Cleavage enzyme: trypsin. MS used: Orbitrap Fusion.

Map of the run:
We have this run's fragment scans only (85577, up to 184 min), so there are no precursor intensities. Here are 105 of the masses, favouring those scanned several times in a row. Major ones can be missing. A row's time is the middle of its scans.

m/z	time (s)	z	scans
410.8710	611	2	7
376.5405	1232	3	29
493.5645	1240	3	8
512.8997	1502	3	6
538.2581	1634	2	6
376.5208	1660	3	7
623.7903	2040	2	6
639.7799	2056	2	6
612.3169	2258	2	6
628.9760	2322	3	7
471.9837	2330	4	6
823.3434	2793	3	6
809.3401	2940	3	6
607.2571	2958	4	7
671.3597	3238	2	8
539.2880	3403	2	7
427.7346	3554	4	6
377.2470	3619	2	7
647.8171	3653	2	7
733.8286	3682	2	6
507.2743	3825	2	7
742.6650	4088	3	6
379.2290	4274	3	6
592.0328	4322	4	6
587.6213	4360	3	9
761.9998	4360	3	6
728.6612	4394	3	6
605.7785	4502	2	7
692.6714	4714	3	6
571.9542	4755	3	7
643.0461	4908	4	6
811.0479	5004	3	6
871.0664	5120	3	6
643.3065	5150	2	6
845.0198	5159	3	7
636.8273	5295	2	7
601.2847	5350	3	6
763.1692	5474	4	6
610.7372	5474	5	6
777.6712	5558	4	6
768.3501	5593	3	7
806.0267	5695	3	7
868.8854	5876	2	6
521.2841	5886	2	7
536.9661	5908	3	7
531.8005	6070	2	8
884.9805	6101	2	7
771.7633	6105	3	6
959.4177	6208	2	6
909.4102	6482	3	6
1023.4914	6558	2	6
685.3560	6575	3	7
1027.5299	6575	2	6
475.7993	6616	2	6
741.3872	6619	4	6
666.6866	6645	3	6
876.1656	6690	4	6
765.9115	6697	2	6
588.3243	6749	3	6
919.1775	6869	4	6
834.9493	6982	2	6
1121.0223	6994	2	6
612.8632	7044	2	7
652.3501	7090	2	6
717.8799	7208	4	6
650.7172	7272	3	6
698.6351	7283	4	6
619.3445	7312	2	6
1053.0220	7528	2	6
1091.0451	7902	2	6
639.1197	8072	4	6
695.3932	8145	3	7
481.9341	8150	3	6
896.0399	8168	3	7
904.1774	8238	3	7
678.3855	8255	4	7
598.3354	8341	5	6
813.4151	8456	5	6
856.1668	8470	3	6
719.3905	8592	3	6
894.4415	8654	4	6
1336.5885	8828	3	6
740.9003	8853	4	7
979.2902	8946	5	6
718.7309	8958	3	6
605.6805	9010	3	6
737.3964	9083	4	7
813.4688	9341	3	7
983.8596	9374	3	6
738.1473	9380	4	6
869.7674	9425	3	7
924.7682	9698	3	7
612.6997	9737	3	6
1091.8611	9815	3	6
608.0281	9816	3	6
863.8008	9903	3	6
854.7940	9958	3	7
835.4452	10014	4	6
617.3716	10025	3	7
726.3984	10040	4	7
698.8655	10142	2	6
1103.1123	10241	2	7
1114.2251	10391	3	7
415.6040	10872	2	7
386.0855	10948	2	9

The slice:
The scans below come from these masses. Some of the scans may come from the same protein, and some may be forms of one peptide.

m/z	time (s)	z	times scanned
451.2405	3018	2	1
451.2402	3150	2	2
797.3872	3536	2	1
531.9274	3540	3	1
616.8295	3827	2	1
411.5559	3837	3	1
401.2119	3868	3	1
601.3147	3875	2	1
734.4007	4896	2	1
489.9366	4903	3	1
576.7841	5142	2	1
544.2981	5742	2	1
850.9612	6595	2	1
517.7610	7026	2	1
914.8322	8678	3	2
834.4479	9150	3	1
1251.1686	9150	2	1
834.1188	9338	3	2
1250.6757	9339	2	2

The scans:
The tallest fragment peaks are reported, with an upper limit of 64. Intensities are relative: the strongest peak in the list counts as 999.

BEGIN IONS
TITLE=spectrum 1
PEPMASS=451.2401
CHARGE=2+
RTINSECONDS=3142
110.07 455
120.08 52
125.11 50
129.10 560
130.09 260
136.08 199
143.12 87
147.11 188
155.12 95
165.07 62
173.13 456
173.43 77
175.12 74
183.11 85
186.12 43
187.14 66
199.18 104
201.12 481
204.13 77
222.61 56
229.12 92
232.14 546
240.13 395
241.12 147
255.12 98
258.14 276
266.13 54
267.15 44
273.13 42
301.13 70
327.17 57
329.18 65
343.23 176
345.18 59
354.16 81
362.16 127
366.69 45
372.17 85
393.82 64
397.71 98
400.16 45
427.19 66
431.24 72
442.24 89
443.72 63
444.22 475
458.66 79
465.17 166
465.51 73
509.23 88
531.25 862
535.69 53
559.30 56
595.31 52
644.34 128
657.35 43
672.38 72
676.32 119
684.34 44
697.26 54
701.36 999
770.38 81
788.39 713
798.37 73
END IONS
Interpretation: LSGISPDGR (prob. 0.50); or LSGLSPDGR (prob. 0.50)
Leucine and isoleucine cannot be told apart here.
Ions assigned, taking the likeliest candidate: 175.12 -> y1 | 232.14 -> y2 | 444.22 -> y4 | 222.61 -> y4++ | 531.25 -> y5 | 266.13 -> y5++ | 644.34 -> y6 | 701.36 -> y7 | 788.39 -> y8 | 201.12 -> b2 | 258.14 -> b3 | 427.19 -> y4-NH3 | 770.38 -> y8-H2O | 183.11 -> b2-H2O | 240.13 -> b3-H2O | 173.13 -> a2 | 345.18 -> int(SGIS)

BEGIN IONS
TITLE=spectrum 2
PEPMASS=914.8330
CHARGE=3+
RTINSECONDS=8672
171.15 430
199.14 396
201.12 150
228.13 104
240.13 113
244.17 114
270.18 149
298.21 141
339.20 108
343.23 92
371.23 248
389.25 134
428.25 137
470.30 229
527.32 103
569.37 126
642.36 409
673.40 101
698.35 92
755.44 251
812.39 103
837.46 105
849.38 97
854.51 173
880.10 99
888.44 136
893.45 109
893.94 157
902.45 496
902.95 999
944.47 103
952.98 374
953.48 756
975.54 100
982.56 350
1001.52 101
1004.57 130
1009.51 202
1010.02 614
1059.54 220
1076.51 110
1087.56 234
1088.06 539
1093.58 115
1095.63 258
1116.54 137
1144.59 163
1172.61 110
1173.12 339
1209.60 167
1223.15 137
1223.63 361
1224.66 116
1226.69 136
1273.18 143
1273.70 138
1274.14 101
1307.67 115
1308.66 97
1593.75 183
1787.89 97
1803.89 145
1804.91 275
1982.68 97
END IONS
Interpretation: VVVTGLGVITPIGNDVDSFWNGIKNK (prob. 0.90)
Ions assigned: 389.25 -> y3 | 673.40 -> y6 | 1093.58 -> y9 | 1307.67 -> y11 | 1593.75 -> y14 | 1803.89 -> y16 | 902.45 -> y16++ | 952.98 -> y17++ | 1009.51 -> y18++ | 1087.56 -> y20++ | 1172.61 -> y22++ | 1223.15 -> y23++ | 199.14 -> b2 | 298.21 -> b3 | 569.37 -> b6 | 893.45 -> y16-H2O++ | 893.94 -> y16-NH3++ | 944.47 -> y17-NH3++ | 171.15 -> a2 | 228.13 -> int(GLG) | 270.18 -> int(LGV) | 371.23 -> int(VTGL) | 902.95 -> y16++ isotope | 953.48 -> y17++ isotope | 1088.06 -> y20++ isotope | 1804.91 -> y16 isotope

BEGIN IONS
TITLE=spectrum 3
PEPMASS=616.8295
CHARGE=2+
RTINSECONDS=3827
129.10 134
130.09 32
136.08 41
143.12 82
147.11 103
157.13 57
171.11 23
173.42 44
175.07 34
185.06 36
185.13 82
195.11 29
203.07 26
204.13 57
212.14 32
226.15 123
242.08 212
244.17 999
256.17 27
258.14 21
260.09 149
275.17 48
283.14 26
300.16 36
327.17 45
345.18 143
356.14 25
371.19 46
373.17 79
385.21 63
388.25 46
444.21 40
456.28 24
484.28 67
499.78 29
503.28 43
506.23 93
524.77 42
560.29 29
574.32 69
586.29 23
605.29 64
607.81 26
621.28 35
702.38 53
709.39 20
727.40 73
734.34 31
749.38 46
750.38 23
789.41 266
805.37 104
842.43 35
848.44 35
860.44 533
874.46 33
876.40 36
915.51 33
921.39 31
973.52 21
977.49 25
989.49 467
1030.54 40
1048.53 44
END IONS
Interpretation: LAAEVKDFDPK (prob. 0.99)
Ions assigned: 147.11 -> y1 | 244.17 -> y2 | 749.38 -> y6 | 848.44 -> y7 | 977.49 -> y8 | 1048.53 -> y9 | 524.77 -> y9++ | 560.29 -> y10++ | 185.13 -> b2 | 256.17 -> b3 | 385.21 -> b4 | 484.28 -> b5 | 727.40 -> b7 | 874.46 -> b8 | 989.49 -> b9 | 129.10 -> y1-H2O | 130.09 -> y1-NH3 | 226.15 -> y2-H2O | 709.39 -> b7-H2O | 157.13 -> a2 | 456.28 -> a5 | 300.16 -> int(AEV) | 371.19 -> int(AAEV)
Apparently also in the isolation window: DSGIASQADLAGK, 2+, precursor 616.81. Ions: 203.07 -> b2 | 204.13 -> y2 | 260.09 -> b3 | 275.17 -> y3 | 373.17 -> b4 | 388.25 -> y4 | 444.21 -> b5 | 503.28 -> y5 | 574.32 -> y6 | 702.38 -> y7 | 789.41 -> y8 | 860.44 -> y9 | 973.52 -> y10

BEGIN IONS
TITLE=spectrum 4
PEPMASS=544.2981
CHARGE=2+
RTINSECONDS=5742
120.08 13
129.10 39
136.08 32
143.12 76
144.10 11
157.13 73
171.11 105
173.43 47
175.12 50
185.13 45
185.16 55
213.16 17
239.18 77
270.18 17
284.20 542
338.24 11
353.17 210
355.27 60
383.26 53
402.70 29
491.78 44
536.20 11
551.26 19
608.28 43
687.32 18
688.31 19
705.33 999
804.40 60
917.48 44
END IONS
Interpretation: GILVPGGFGDR (prob. 0.99)
Ions assigned: 175.12 -> y1 | 551.26 -> y5 | 608.28 -> y6 | 705.33 -> y7 | 353.17 -> y7++ | 804.40 -> y8 | 402.70 -> y8++ | 917.48 -> y9 | 171.11 -> b2 | 284.20 -> b3 | 383.26 -> b4 | 687.32 -> y7-H2O | 143.12 -> a2 | 355.27 -> a4 | 185.16 -> int(LV-CO) | 213.16 -> int(LV) | 120.08 -> immonium F

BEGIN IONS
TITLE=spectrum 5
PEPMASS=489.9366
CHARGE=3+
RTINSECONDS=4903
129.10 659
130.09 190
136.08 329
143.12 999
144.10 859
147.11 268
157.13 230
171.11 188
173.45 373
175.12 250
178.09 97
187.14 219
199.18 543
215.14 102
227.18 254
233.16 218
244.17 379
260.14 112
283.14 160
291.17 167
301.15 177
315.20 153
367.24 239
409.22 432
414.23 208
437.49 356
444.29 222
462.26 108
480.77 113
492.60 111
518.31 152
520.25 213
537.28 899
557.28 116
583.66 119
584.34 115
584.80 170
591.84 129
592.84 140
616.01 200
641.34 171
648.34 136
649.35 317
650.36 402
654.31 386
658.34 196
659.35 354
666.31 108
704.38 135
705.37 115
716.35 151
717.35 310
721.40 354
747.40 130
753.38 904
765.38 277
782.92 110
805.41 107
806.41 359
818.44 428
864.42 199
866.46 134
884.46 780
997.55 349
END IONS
Interpretation: GIDGKIYAIQYAR (prob. 0.99)
Ions assigned: 175.12 -> y1 | 409.22 -> y3 | 537.28 -> y4 | 650.36 -> y5 | 721.40 -> y6 | 884.46 -> y7 | 997.55 -> y8 | 591.84 -> y10++ | 649.35 -> y11++ | 171.11 -> b2 | 584.34 -> b6 | 747.40 -> b7 | 818.44 -> b8 | 520.25 -> y4-NH3 | 143.12 -> a2 | 301.15 -> int(DGK) | 414.23 -> int(IDGK) | 136.08 -> immonium Y

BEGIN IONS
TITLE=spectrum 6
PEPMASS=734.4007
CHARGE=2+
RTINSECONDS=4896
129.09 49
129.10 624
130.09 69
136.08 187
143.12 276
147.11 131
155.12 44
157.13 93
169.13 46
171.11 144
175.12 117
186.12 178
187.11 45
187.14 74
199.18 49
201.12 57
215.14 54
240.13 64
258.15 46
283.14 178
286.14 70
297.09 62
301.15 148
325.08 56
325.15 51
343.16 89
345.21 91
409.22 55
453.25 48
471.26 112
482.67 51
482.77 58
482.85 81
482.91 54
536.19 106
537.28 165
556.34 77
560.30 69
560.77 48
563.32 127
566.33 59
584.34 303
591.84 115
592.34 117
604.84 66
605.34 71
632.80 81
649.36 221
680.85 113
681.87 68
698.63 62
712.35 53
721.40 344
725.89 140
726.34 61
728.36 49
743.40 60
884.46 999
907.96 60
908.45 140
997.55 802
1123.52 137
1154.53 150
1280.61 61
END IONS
The same neutral mass as scan 5, in a different charge state and at about the same time. Shared peaks include that scan's y1, y3, y4, y6, y7, y8, y10++ and y11++.
Interpretation: GIDGKIYAIQYAR (prob. 0.99)
Ions assigned: 175.12 -> y1 | 409.22 -> y3 | 537.28 -> y4 | 721.40 -> y6 | 884.46 -> y7 | 997.55 -> y8 | 563.32 -> y9++ | 591.84 -> y10++ | 649.36 -> y11++ | 171.11 -> b2 | 286.14 -> b3 | 343.16 -> b4 | 471.26 -> b5 | 584.34 -> b6 | 325.15 -> b4-H2O | 453.25 -> b5-H2O | 566.33 -> b6-H2O | 143.12 -> a2 | 258.15 -> a3 | 556.34 -> a6 | 725.89 -> prec-NH3++ | 186.12 -> int(GK) | 301.15 -> int(DGK) | 136.08 -> immonium Y | 592.34 -> y10++ isotope

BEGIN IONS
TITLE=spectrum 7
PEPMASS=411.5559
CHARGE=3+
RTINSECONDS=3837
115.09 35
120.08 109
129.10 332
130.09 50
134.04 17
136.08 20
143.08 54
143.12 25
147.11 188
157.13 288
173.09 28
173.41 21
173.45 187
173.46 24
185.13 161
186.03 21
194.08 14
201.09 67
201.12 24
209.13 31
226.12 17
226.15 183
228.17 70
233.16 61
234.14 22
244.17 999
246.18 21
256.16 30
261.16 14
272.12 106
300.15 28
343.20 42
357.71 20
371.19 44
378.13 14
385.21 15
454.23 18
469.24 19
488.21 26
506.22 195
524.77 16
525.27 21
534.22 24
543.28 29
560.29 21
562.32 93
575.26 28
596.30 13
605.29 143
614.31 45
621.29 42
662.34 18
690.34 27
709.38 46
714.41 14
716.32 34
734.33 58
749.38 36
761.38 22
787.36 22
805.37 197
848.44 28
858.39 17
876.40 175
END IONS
Same neutral mass as scan 3, at another charge and at about the same time. Shared peaks include scan 3's b2, b3, b4, y1, y2, y6, y9++ and y10++.
Interpretation: LAAEVKDFDPK (prob. 0.99)
Ions assigned: 147.11 -> y1 | 244.17 -> y2 | 621.29 -> y5 | 749.38 -> y6 | 524.77 -> y9++ | 560.29 -> y10++ | 185.13 -> b2 | 256.16 -> b3 | 385.21 -> b4 | 129.10 -> y1-H2O | 130.09 -> y1-NH3 | 226.15 -> y2-H2O | 709.38 -> b7-H2O | 157.13 -> a2 | 228.17 -> a3 | 115.09 -> int(AA-CO) | 143.08 -> int(AA) | 173.09 -> int(AE-CO) | 201.09 -> int(AE) | 272.12 -> int(AAE) | 300.15 -> int(AEV) | 343.20 -> int(VKD) | 371.19 -> int(AAEV) | 378.13 -> int(DFD) | 506.22 -> int(KDFD) | 120.08 -> immonium F

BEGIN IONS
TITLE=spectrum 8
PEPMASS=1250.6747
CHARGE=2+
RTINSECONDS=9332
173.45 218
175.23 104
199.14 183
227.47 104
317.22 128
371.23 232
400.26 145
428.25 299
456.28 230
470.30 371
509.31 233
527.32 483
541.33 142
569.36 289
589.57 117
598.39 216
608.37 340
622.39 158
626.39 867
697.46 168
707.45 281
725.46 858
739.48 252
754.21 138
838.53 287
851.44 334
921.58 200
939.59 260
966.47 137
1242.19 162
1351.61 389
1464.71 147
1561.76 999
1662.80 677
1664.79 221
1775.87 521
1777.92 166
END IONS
Compared with scan 2, this peptide measures about 242.14 Da lighter. Shared peaks include scan 2's b2 and b6. Moved by the same mass: scan 2's y9 to 851.44 (y7 here), y14 to 1351.61 (y12 here), y16 to 1561.76 (y14 here).
Interpretation: VVVTGLGVITPIGNDVDSFWNGIK (prob. 0.99)
Ions assigned: 317.22 -> y3 | 851.44 -> y7 | 966.47 -> y8 | 1351.61 -> y12 | 1464.71 -> y13 | 1561.76 -> y14 | 1662.80 -> y15 | 1775.87 -> y16 | 199.14 -> b2 | 456.28 -> b5 | 569.36 -> b6 | 626.39 -> b7 | 725.46 -> b8 | 838.53 -> b9 | 939.59 -> b10 | 608.37 -> b7-H2O | 707.45 -> b8-H2O | 921.58 -> b10-H2O | 598.39 -> a7 | 697.46 -> a8 | 1242.19 -> prec-NH3++ | 371.23 -> int(VTGL)

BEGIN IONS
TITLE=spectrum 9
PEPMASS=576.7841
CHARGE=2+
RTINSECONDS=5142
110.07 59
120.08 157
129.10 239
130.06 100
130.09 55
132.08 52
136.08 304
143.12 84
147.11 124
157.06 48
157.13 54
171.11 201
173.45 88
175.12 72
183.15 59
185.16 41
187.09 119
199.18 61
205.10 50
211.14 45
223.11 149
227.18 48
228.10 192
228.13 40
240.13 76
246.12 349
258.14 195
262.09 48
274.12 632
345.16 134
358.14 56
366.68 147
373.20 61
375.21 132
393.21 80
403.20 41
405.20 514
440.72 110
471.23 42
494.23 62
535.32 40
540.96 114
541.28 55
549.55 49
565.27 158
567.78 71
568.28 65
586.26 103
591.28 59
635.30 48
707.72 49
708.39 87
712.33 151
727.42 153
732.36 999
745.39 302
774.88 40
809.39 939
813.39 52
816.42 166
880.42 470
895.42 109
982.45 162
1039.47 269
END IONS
Interpretation: LGSYPC[+58.0055]VLDK (prob. 0.90)
Ions assigned: 147.11 -> y1 | 635.30 -> y5 | 732.36 -> y6 | 366.68 -> y6++ | 895.42 -> y7 | 982.45 -> y8 | 1039.47 -> y9 | 171.11 -> b2 | 258.14 -> b3 | 129.10 -> y1-H2O | 130.09 -> y1-NH3 | 240.13 -> b3-H2O | 403.20 -> b4-H2O | 143.12 -> a2 | 567.78 -> prec-H2O++ | 358.14 -> int(PC[+58.0055]V) | 586.26 -> int(PC[+58.0055]VLD) | 136.08 -> immonium Y

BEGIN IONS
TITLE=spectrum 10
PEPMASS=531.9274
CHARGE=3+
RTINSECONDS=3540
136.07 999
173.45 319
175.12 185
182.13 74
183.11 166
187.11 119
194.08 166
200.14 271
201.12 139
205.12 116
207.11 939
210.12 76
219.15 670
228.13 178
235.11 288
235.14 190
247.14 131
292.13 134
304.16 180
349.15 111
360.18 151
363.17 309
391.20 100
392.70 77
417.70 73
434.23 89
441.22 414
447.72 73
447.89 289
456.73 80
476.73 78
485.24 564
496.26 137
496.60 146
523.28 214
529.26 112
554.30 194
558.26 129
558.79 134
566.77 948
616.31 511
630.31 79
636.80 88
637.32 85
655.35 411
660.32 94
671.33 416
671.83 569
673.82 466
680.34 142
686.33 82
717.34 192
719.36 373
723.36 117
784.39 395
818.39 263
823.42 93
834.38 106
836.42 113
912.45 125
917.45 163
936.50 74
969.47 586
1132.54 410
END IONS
Interpretation: AYQVYGQETIHER (prob. 0.99)
Ions assigned: 175.12 -> y1 | 304.16 -> y2 | 441.22 -> y3 | 554.30 -> y4 | 655.35 -> y5 | 784.39 -> y6 | 392.70 -> y6++ | 912.45 -> y7 | 456.73 -> y7++ | 969.47 -> y8 | 485.24 -> y8++ | 1132.54 -> y9 | 566.77 -> y9++ | 616.31 -> y10++ | 680.34 -> y11++ | 235.11 -> b2 | 363.17 -> b3 | 447.72 -> y7-H2O++ | 476.73 -> y8-NH3++ | 558.26 -> y9-NH3++ | 671.33 -> y11-H2O++ | 671.83 -> y11-NH3++ | 207.11 -> a2 | 200.14 -> int(QV-CO) | 228.13 -> int(QV) | 292.13 -> int(YQ) | 349.15 -> int(YGQ) | 391.20 -> int(YQV) | 136.07 -> immonium Y

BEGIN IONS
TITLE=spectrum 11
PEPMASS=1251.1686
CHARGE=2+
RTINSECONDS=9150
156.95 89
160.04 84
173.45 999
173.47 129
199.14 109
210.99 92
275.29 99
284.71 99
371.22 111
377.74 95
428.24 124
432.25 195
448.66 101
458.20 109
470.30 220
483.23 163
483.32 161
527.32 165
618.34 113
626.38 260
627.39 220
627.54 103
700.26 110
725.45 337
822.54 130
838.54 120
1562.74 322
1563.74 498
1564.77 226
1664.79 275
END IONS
Relative to scan 8, the neutral mass is about 0.99 Da heavier. Shared peaks include scan 8's b2, b7, b8 and b9. Shifted by that mass: scan 8's y14 to 1562.74.
Interpretation: VVVTGLGVITPIGNDVDSFWN(+0.98)GIK (prob. 0.55)
Ions assigned: 432.25 -> y4 | 618.34 -> y5 | 1562.74 -> y14 | 199.14 -> b2 | 626.38 -> b7 | 725.45 -> b8 | 838.54 -> b9 | 1563.74 -> y14 isotope

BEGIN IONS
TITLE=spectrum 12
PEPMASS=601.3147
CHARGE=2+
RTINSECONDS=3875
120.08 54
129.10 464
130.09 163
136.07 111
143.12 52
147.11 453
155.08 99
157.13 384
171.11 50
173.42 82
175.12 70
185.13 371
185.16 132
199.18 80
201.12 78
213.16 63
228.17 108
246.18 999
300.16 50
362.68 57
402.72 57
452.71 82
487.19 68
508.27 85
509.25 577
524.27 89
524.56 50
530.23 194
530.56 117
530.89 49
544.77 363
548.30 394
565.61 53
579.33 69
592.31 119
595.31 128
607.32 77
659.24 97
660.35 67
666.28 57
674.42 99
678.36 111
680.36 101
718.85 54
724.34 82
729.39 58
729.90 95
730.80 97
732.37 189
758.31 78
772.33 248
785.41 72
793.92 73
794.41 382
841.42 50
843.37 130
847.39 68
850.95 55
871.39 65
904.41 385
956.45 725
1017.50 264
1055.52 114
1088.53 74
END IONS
Interpretation: LALGDHAYDVK (prob. 0.99)
Ions assigned: 147.11 -> y1 | 246.18 -> y2 | 524.27 -> y4 | 595.31 -> y5 | 732.37 -> y6 | 847.39 -> y7 | 904.41 -> y8 | 452.71 -> y8++ | 1017.50 -> y9 | 509.25 -> y9++ | 1088.53 -> y10 | 544.77 -> y10++ | 185.13 -> b2 | 607.32 -> b6 | 678.36 -> b7 | 841.42 -> b8 | 956.45 -> b9 | 1055.52 -> b10 | 129.10 -> y1-H2O | 130.09 -> y1-NH3 | 228.17 -> y2-H2O | 660.35 -> b7-H2O | 157.13 -> a2 | 579.33 -> a6 | 592.31 -> prec-H2O++ | 143.12 -> int(LG-CO) | 171.11 -> int(LG) | 487.19 -> int(DHAY) | 136.07 -> immonium Y

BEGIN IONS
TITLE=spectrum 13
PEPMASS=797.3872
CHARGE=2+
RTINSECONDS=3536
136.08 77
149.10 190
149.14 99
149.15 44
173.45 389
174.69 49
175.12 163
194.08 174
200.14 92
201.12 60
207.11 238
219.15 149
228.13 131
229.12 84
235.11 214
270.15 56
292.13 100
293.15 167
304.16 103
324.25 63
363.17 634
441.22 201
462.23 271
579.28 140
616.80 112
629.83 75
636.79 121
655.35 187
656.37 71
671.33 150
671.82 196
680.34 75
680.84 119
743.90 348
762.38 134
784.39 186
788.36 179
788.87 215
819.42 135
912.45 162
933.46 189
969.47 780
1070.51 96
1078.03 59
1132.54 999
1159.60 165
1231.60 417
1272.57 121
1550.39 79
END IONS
The same neutral mass as scan 10, in a different charge state and at about the same time. Recurring here: scan 10's y2, y3, y5, y6, y7, y8, y9 and y11++.
Interpretation: AYQVYGQETIHER (prob. 0.99)
Ions assigned: 175.12 -> y1 | 304.16 -> y2 | 441.22 -> y3 | 655.35 -> y5 | 784.39 -> y6 | 912.45 -> y7 | 969.47 -> y8 | 1132.54 -> y9 | 1231.60 -> y10 | 680.34 -> y11++ | 235.11 -> b2 | 363.17 -> b3 | 462.23 -> b4 | 671.33 -> y11-H2O++ | 671.82 -> y11-NH3++ | 207.11 -> a2 | 788.87 -> prec-NH3++ | 200.14 -> int(QV-CO) | 228.13 -> int(QV) | 292.13 -> int(YQ) | 136.08 -> immonium Y | 680.84 -> y11++ isotope

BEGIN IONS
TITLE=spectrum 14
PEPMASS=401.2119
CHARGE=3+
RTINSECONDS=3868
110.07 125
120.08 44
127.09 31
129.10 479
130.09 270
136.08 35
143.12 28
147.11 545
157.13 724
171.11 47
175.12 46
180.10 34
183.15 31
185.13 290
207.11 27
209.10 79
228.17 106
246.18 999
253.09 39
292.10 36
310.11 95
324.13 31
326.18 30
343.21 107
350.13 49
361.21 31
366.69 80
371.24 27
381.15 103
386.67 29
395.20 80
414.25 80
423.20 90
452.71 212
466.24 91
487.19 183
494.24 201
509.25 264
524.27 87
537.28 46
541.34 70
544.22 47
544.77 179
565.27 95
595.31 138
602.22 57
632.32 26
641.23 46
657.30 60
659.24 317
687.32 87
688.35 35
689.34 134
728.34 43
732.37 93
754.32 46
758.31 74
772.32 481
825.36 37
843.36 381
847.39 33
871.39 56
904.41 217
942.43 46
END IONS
Same neutral mass as scan 12, at another charge and at about the same time. The peaks in common include that scan's y4, y5, y6, y7, y8, y8++, y9++ and y10++.
Interpretation: LALGDHAYDVK (prob. 0.99)
Ions assigned: 147.11 -> y1 | 246.18 -> y2 | 361.21 -> y3 | 524.27 -> y4 | 595.31 -> y5 | 732.37 -> y6 | 366.69 -> y6++ | 847.39 -> y7 | 904.41 -> y8 | 452.71 -> y8++ | 509.25 -> y9++ | 544.77 -> y10++ | 185.13 -> b2 | 129.10 -> y1-H2O | 130.09 -> y1-NH3 | 228.17 -> y2-H2O | 157.13 -> a2 | 395.20 -> prec-H2O+++ | 143.12 -> int(LG-CO) | 171.11 -> int(LG) | 209.10 -> int(HA) | 253.09 -> int(DH) | 310.11 -> int(GDH) | 324.13 -> int(DHA) | 350.13 -> int(AYD) | 381.15 -> int(GDHA) | 423.20 -> int(LGDH) | 487.19 -> int(DHAY) | 110.07 -> immonium H | 136.08 -> immonium Y

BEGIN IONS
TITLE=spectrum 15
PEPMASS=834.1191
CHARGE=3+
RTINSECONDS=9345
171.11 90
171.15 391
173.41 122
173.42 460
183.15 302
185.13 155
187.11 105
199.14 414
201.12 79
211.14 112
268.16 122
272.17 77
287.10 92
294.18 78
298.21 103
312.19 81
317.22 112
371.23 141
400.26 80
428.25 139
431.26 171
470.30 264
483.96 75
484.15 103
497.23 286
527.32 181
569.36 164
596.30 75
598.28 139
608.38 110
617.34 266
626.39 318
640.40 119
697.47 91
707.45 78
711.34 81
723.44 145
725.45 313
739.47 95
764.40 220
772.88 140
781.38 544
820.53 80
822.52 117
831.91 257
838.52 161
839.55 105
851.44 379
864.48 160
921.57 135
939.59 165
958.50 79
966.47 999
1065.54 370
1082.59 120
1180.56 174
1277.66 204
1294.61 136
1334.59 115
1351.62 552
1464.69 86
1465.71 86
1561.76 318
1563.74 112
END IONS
Same neutral mass as scan 8, at another charge and at about the same time. The peaks in common include that scan's b7, b8, b10, y3, y7, y8, y12 and y14.
Interpretation: VVVTGLGVITPIGNDVDSFWNGIK (prob. 0.99)
Ions assigned: 317.22 -> y3 | 431.26 -> y4 | 617.34 -> y5 | 764.40 -> y6 | 851.44 -> y7 | 966.47 -> y8 | 1065.54 -> y9 | 1180.56 -> y10 | 1294.61 -> y11 | 1351.62 -> y12 | 1561.76 -> y14 | 781.38 -> y14++ | 831.91 -> y15++ | 199.14 -> b2 | 298.21 -> b3 | 569.36 -> b6 | 626.39 -> b7 | 725.45 -> b8 | 939.59 -> b10 | 1334.59 -> y12-NH3 | 608.38 -> b7-H2O | 707.45 -> b8-H2O | 820.53 -> b9-H2O | 921.57 -> b10-H2O | 171.15 -> a2 | 171.11 -> int(GL) | 183.15 -> int(PI-CO) | 201.12 -> int(VT) | 211.14 -> int(PI) | 268.16 -> int(PIG) | 287.10 -> int(GND) | 294.18 -> int(ITP-H2O) | 312.19 -> int(ITP) | 371.23 -> int(VTGL) | 497.23 -> int(PIGND) | 596.30 -> int(PIGNDV)

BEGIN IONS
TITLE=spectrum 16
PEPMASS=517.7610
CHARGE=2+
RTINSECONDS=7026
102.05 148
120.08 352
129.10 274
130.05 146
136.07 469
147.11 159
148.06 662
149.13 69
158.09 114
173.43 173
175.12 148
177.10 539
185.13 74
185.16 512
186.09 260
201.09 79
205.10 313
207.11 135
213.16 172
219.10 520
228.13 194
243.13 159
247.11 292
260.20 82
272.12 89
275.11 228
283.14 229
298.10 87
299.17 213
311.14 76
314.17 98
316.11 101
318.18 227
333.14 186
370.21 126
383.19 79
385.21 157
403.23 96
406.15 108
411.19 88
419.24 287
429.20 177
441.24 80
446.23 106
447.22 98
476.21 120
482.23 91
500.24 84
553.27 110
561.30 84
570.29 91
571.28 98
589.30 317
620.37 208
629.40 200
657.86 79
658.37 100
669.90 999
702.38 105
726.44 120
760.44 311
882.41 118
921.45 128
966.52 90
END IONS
Interpretation: GFIEAALNAE (prob. 0.99)
Ions assigned: 148.06 -> y1 | 219.10 -> y2 | 333.14 -> y3 | 446.23 -> y4 | 205.10 -> b2 | 318.18 -> b3 | 447.22 -> b4 | 589.30 -> b6 | 702.38 -> b7 | 130.05 -> y1-H2O | 201.09 -> y2-H2O | 316.11 -> y3-NH3 | 429.20 -> y4-NH3 | 570.29 -> y6-H2O | 571.28 -> b6-H2O | 177.10 -> a2 | 561.30 -> a6 | 272.12 -> int(EAA) | 299.17 -> int(ALN) | 314.17 -> int(IEA) | 370.21 -> int(AALN) | 385.21 -> int(IEAA) | 102.05 -> immonium E | 120.08 -> immonium F

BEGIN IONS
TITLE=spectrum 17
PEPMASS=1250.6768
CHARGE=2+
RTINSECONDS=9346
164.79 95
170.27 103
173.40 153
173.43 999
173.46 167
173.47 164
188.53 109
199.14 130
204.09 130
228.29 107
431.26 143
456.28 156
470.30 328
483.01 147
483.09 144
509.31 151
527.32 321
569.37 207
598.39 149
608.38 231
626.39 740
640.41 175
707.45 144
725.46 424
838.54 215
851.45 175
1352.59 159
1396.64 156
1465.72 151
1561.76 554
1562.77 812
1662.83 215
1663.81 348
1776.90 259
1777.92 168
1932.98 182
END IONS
Same neutral mass as scan 15, at another charge and at about the same time. Shared peaks include that scan's b2, b6, b7, b8, y4, y7 and y14.
Interpretation: VVVTGLGVITPIGNDVDSFWNGIK (prob. 0.90)
Ions assigned: 431.26 -> y4 | 851.45 -> y7 | 1561.76 -> y14 | 1662.83 -> y15 | 199.14 -> b2 | 456.28 -> b5 | 569.37 -> b6 | 626.39 -> b7 | 725.46 -> b8 | 838.54 -> b9 | 608.38 -> b7-H2O | 707.45 -> b8-H2O | 598.39 -> a7 | 1562.77 -> y14 isotope

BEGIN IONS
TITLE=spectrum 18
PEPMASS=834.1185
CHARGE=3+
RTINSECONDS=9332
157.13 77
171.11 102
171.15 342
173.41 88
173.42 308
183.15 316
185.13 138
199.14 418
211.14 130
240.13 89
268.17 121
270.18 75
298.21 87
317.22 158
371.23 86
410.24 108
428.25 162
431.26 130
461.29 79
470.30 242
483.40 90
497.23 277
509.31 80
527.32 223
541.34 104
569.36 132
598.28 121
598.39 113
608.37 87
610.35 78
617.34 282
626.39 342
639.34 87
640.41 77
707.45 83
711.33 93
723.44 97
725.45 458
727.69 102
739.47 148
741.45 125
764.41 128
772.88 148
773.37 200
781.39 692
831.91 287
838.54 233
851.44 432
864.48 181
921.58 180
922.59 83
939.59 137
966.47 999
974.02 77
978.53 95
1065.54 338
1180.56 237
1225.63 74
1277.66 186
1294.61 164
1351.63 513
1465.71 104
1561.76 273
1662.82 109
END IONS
The same neutral mass as scan 8, at another charge and at about the same time. Shared peaks include that scan's b9, b10, y3, y7, y8, y12, y14 and y15.
Interpretation: VVVTGLGVITPIGNDVDSFWNGIK (prob. 0.99)
Ions assigned: 317.22 -> y3 | 431.26 -> y4 | 617.34 -> y5 | 764.41 -> y6 | 851.44 -> y7 | 966.47 -> y8 | 1065.54 -> y9 | 1180.56 -> y10 | 1294.61 -> y11 | 1351.63 -> y12 | 1561.76 -> y14 | 781.39 -> y14++ | 1662.82 -> y15 | 831.91 -> y15++ | 199.14 -> b2 | 298.21 -> b3 | 569.36 -> b6 | 626.39 -> b7 | 725.45 -> b8 | 838.54 -> b9 | 939.59 -> b10 | 608.37 -> b7-H2O | 707.45 -> b8-H2O | 921.58 -> b10-H2O | 171.15 -> a2 | 598.39 -> a7 | 171.11 -> int(GL) | 183.15 -> int(PI-CO) | 211.14 -> int(PI) | 268.17 -> int(PIG) | 270.18 -> int(LGV) | 371.23 -> int(VTGL) | 497.23 -> int(PIGND)

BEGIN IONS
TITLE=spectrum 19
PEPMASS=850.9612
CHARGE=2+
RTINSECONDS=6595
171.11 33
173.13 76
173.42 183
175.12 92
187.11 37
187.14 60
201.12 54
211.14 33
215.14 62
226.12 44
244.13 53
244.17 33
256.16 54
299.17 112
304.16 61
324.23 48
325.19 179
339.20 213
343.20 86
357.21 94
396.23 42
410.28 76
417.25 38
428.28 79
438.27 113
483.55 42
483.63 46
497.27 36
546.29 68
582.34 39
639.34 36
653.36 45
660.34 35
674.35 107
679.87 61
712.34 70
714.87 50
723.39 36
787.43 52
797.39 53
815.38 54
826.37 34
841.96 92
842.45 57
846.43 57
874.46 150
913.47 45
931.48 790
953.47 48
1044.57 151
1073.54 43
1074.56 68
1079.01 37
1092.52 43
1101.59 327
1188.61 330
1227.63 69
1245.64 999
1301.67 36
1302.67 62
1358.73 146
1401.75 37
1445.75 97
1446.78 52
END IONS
Interpretation: VGVSIGSGIGSLQEIER (prob. 0.99)
Ions assigned: 175.12 -> y1 | 304.16 -> y2 | 417.25 -> y3 | 546.29 -> y4 | 674.35 -> y5 | 787.43 -> y6 | 874.46 -> y7 | 931.48 -> y8 | 1044.57 -> y9 | 1101.59 -> y10 | 1188.61 -> y11 | 1245.64 -> y12 | 1358.73 -> y13 | 679.87 -> y13++ | 1445.75 -> y14 | 723.39 -> y14++ | 256.16 -> b3 | 343.20 -> b4 | 913.47 -> y8-H2O | 1227.63 -> y12-H2O | 714.87 -> y14-NH3++ | 325.19 -> b4-H2O | 438.27 -> b5-H2O | 639.34 -> b8-H2O | 841.96 -> prec-H2O++ | 842.45 -> prec-NH3++ | 171.11 -> int(IG) | 173.13 -> int(SI-CO) | 187.11 -> int(VS) | 201.12 -> int(SI) | 226.12 -> int(GVS-H2O) | 244.13 -> int(GVS) | 357.21 -> int(GVSI)

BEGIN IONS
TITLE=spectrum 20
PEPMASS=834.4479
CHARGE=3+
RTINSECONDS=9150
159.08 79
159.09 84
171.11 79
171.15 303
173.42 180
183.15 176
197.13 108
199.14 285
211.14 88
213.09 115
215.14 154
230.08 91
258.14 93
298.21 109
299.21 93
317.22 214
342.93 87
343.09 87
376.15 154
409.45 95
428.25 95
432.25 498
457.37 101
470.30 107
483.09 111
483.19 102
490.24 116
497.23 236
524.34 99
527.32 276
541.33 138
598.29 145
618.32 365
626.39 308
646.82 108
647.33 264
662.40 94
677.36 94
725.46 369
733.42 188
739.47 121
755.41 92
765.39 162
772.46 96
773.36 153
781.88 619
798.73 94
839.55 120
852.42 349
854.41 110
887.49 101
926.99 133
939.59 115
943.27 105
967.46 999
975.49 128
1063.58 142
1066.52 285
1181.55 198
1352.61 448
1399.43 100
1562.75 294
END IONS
Against scan 17, this peptide measures about 0.98 Da heavier. Shared peaks include scan 17's b2, b7 and b8. Moved by the same mass: that scan's y4 to 432.25, y7 to 852.42, y14 to 1562.75.
Interpretation: VVVTGLGVITPIGNDVDSFWN(+0.98)GIK (prob. 0.99)
Ions assigned: 317.22 -> y3 | 432.25 -> y4 | 618.32 -> y5 | 765.39 -> y6 | 852.42 -> y7 | 967.46 -> y8 | 1066.52 -> y9 | 1181.55 -> y10 | 1352.61 -> y12 | 1562.75 -> y14 | 781.88 -> y14++ | 199.14 -> b2 | 298.21 -> b3 | 626.39 -> b7 | 725.46 -> b8 | 939.59 -> b10 | 773.36 -> y14-NH3++ | 171.15 -> a2 | 159.08 -> int(TG) | 171.11 -> int(GL) | 183.15 -> int(PI-CO) | 197.13 -> int(IT-H2O) | 211.14 -> int(PI) | 215.14 -> int(IT) | 230.08 -> int(ND) | 258.14 -> int(VTG) | 497.23 -> int(PIGND) | 159.09 -> immonium W

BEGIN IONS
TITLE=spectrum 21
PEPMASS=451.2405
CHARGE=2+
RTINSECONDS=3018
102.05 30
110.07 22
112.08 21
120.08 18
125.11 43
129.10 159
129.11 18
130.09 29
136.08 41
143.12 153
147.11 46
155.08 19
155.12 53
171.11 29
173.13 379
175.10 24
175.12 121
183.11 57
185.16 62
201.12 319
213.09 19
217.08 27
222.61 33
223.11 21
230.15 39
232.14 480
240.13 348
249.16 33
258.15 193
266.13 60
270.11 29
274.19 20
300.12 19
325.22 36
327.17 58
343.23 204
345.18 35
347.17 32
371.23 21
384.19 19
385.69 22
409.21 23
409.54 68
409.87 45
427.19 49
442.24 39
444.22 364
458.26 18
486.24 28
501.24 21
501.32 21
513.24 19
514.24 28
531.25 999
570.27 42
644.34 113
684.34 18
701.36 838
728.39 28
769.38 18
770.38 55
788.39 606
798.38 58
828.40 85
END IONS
Interpretation: LSGISPDGR (prob. 0.50); or LSGLSPDGR (prob. 0.50)
Leucine and isoleucine cannot be told apart here.
Ions assigned, taking the likeliest candidate: 175.12 -> y1 | 232.14 -> y2 | 347.17 -> y3 | 444.22 -> y4 | 222.61 -> y4++ | 531.25 -> y5 | 266.13 -> y5++ | 644.34 -> y6 | 701.36 -> y7 | 788.39 -> y8 | 201.12 -> b2 | 258.15 -> b3 | 371.23 -> b4 | 458.26 -> b5 | 427.19 -> y4-NH3 | 513.24 -> y5-H2O | 770.38 -> y8-H2O | 385.69 -> y8-H2O++ | 183.11 -> b2-H2O | 240.13 -> b3-H2O | 173.13 -> a2 | 230.15 -> a3 | 343.23 -> a4 | 442.24 -> prec-H2O++ | 143.12 -> int(GI-CO) | 171.11 -> int(GI) | 213.09 -> int(PD) | 270.11 -> int(PDG) | 300.12 -> int(SPD) | 345.18 -> int(SGIS) | 129.11 -> immonium R

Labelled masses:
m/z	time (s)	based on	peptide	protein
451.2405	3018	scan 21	LSGISPDGR (I or L uncertain)	pyrG
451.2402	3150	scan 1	LSGISPDGR (I or L uncertain)	pyrG
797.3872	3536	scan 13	AYQVYGQETIHER	pyrG
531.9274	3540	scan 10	AYQVYGQETIHER	pyrG
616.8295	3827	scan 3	LAAEVKDFDPK	fabF
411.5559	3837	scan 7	LAAEVKDFDPK	fabF
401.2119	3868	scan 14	LALGDHAYDVK	fabF
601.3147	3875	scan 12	LALGDHAYDVK	fabF
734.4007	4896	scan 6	GIDGKIYAIQYAR	pyrG
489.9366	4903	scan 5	GIDGKIYAIQYAR	pyrG
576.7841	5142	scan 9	LGSYPC[+58.0055]VLDK	pyrG
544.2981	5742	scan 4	GILVPGGFGDR	pyrG
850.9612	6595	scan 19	VGVSIGSGIGSLQEIER	fabF
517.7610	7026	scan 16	GFIEAALNAE	pyrG
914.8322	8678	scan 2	VVVTGLGVITPIGNDVDSFWNGIKNK	fabF
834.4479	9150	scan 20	VVVTGLGVITPIGNDVDSFWN(+0.98)GIK	fabF
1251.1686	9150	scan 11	VVVTGLGVITPIGNDVDSFWN(+0.98)GIK (uncertain)	fabF, if the peptide is right
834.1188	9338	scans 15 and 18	VVVTGLGVITPIGNDVDSFWNGIK	fabF
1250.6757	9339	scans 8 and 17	VVVTGLGVITPIGNDVDSFWNGIK	fabF

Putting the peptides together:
- Scans 1, 4, 5, 6, 9, 10, 13, 16 and 21: 6 peptides of CTP synthase (pyrG, A0A3E2VQX6, Enterocloster citroniae). These scans cover residues 349-372, 434-443, 447-459, 481-489 and 524-533 of its 533 residues.
- Scans 2, 3, 7, 8, 12, 14, 15, 17, 18, 19 and 20: 5 peptides of 3-oxoacyl-[acyl-carrier-protein] synthase 2 (fabF, C0CVZ1, [Clostridium] asparagiforme). These scans cover residues 5-30, 49-59, 100-116 and 319-329 of its 412 residues. Scan 11 may belong here too.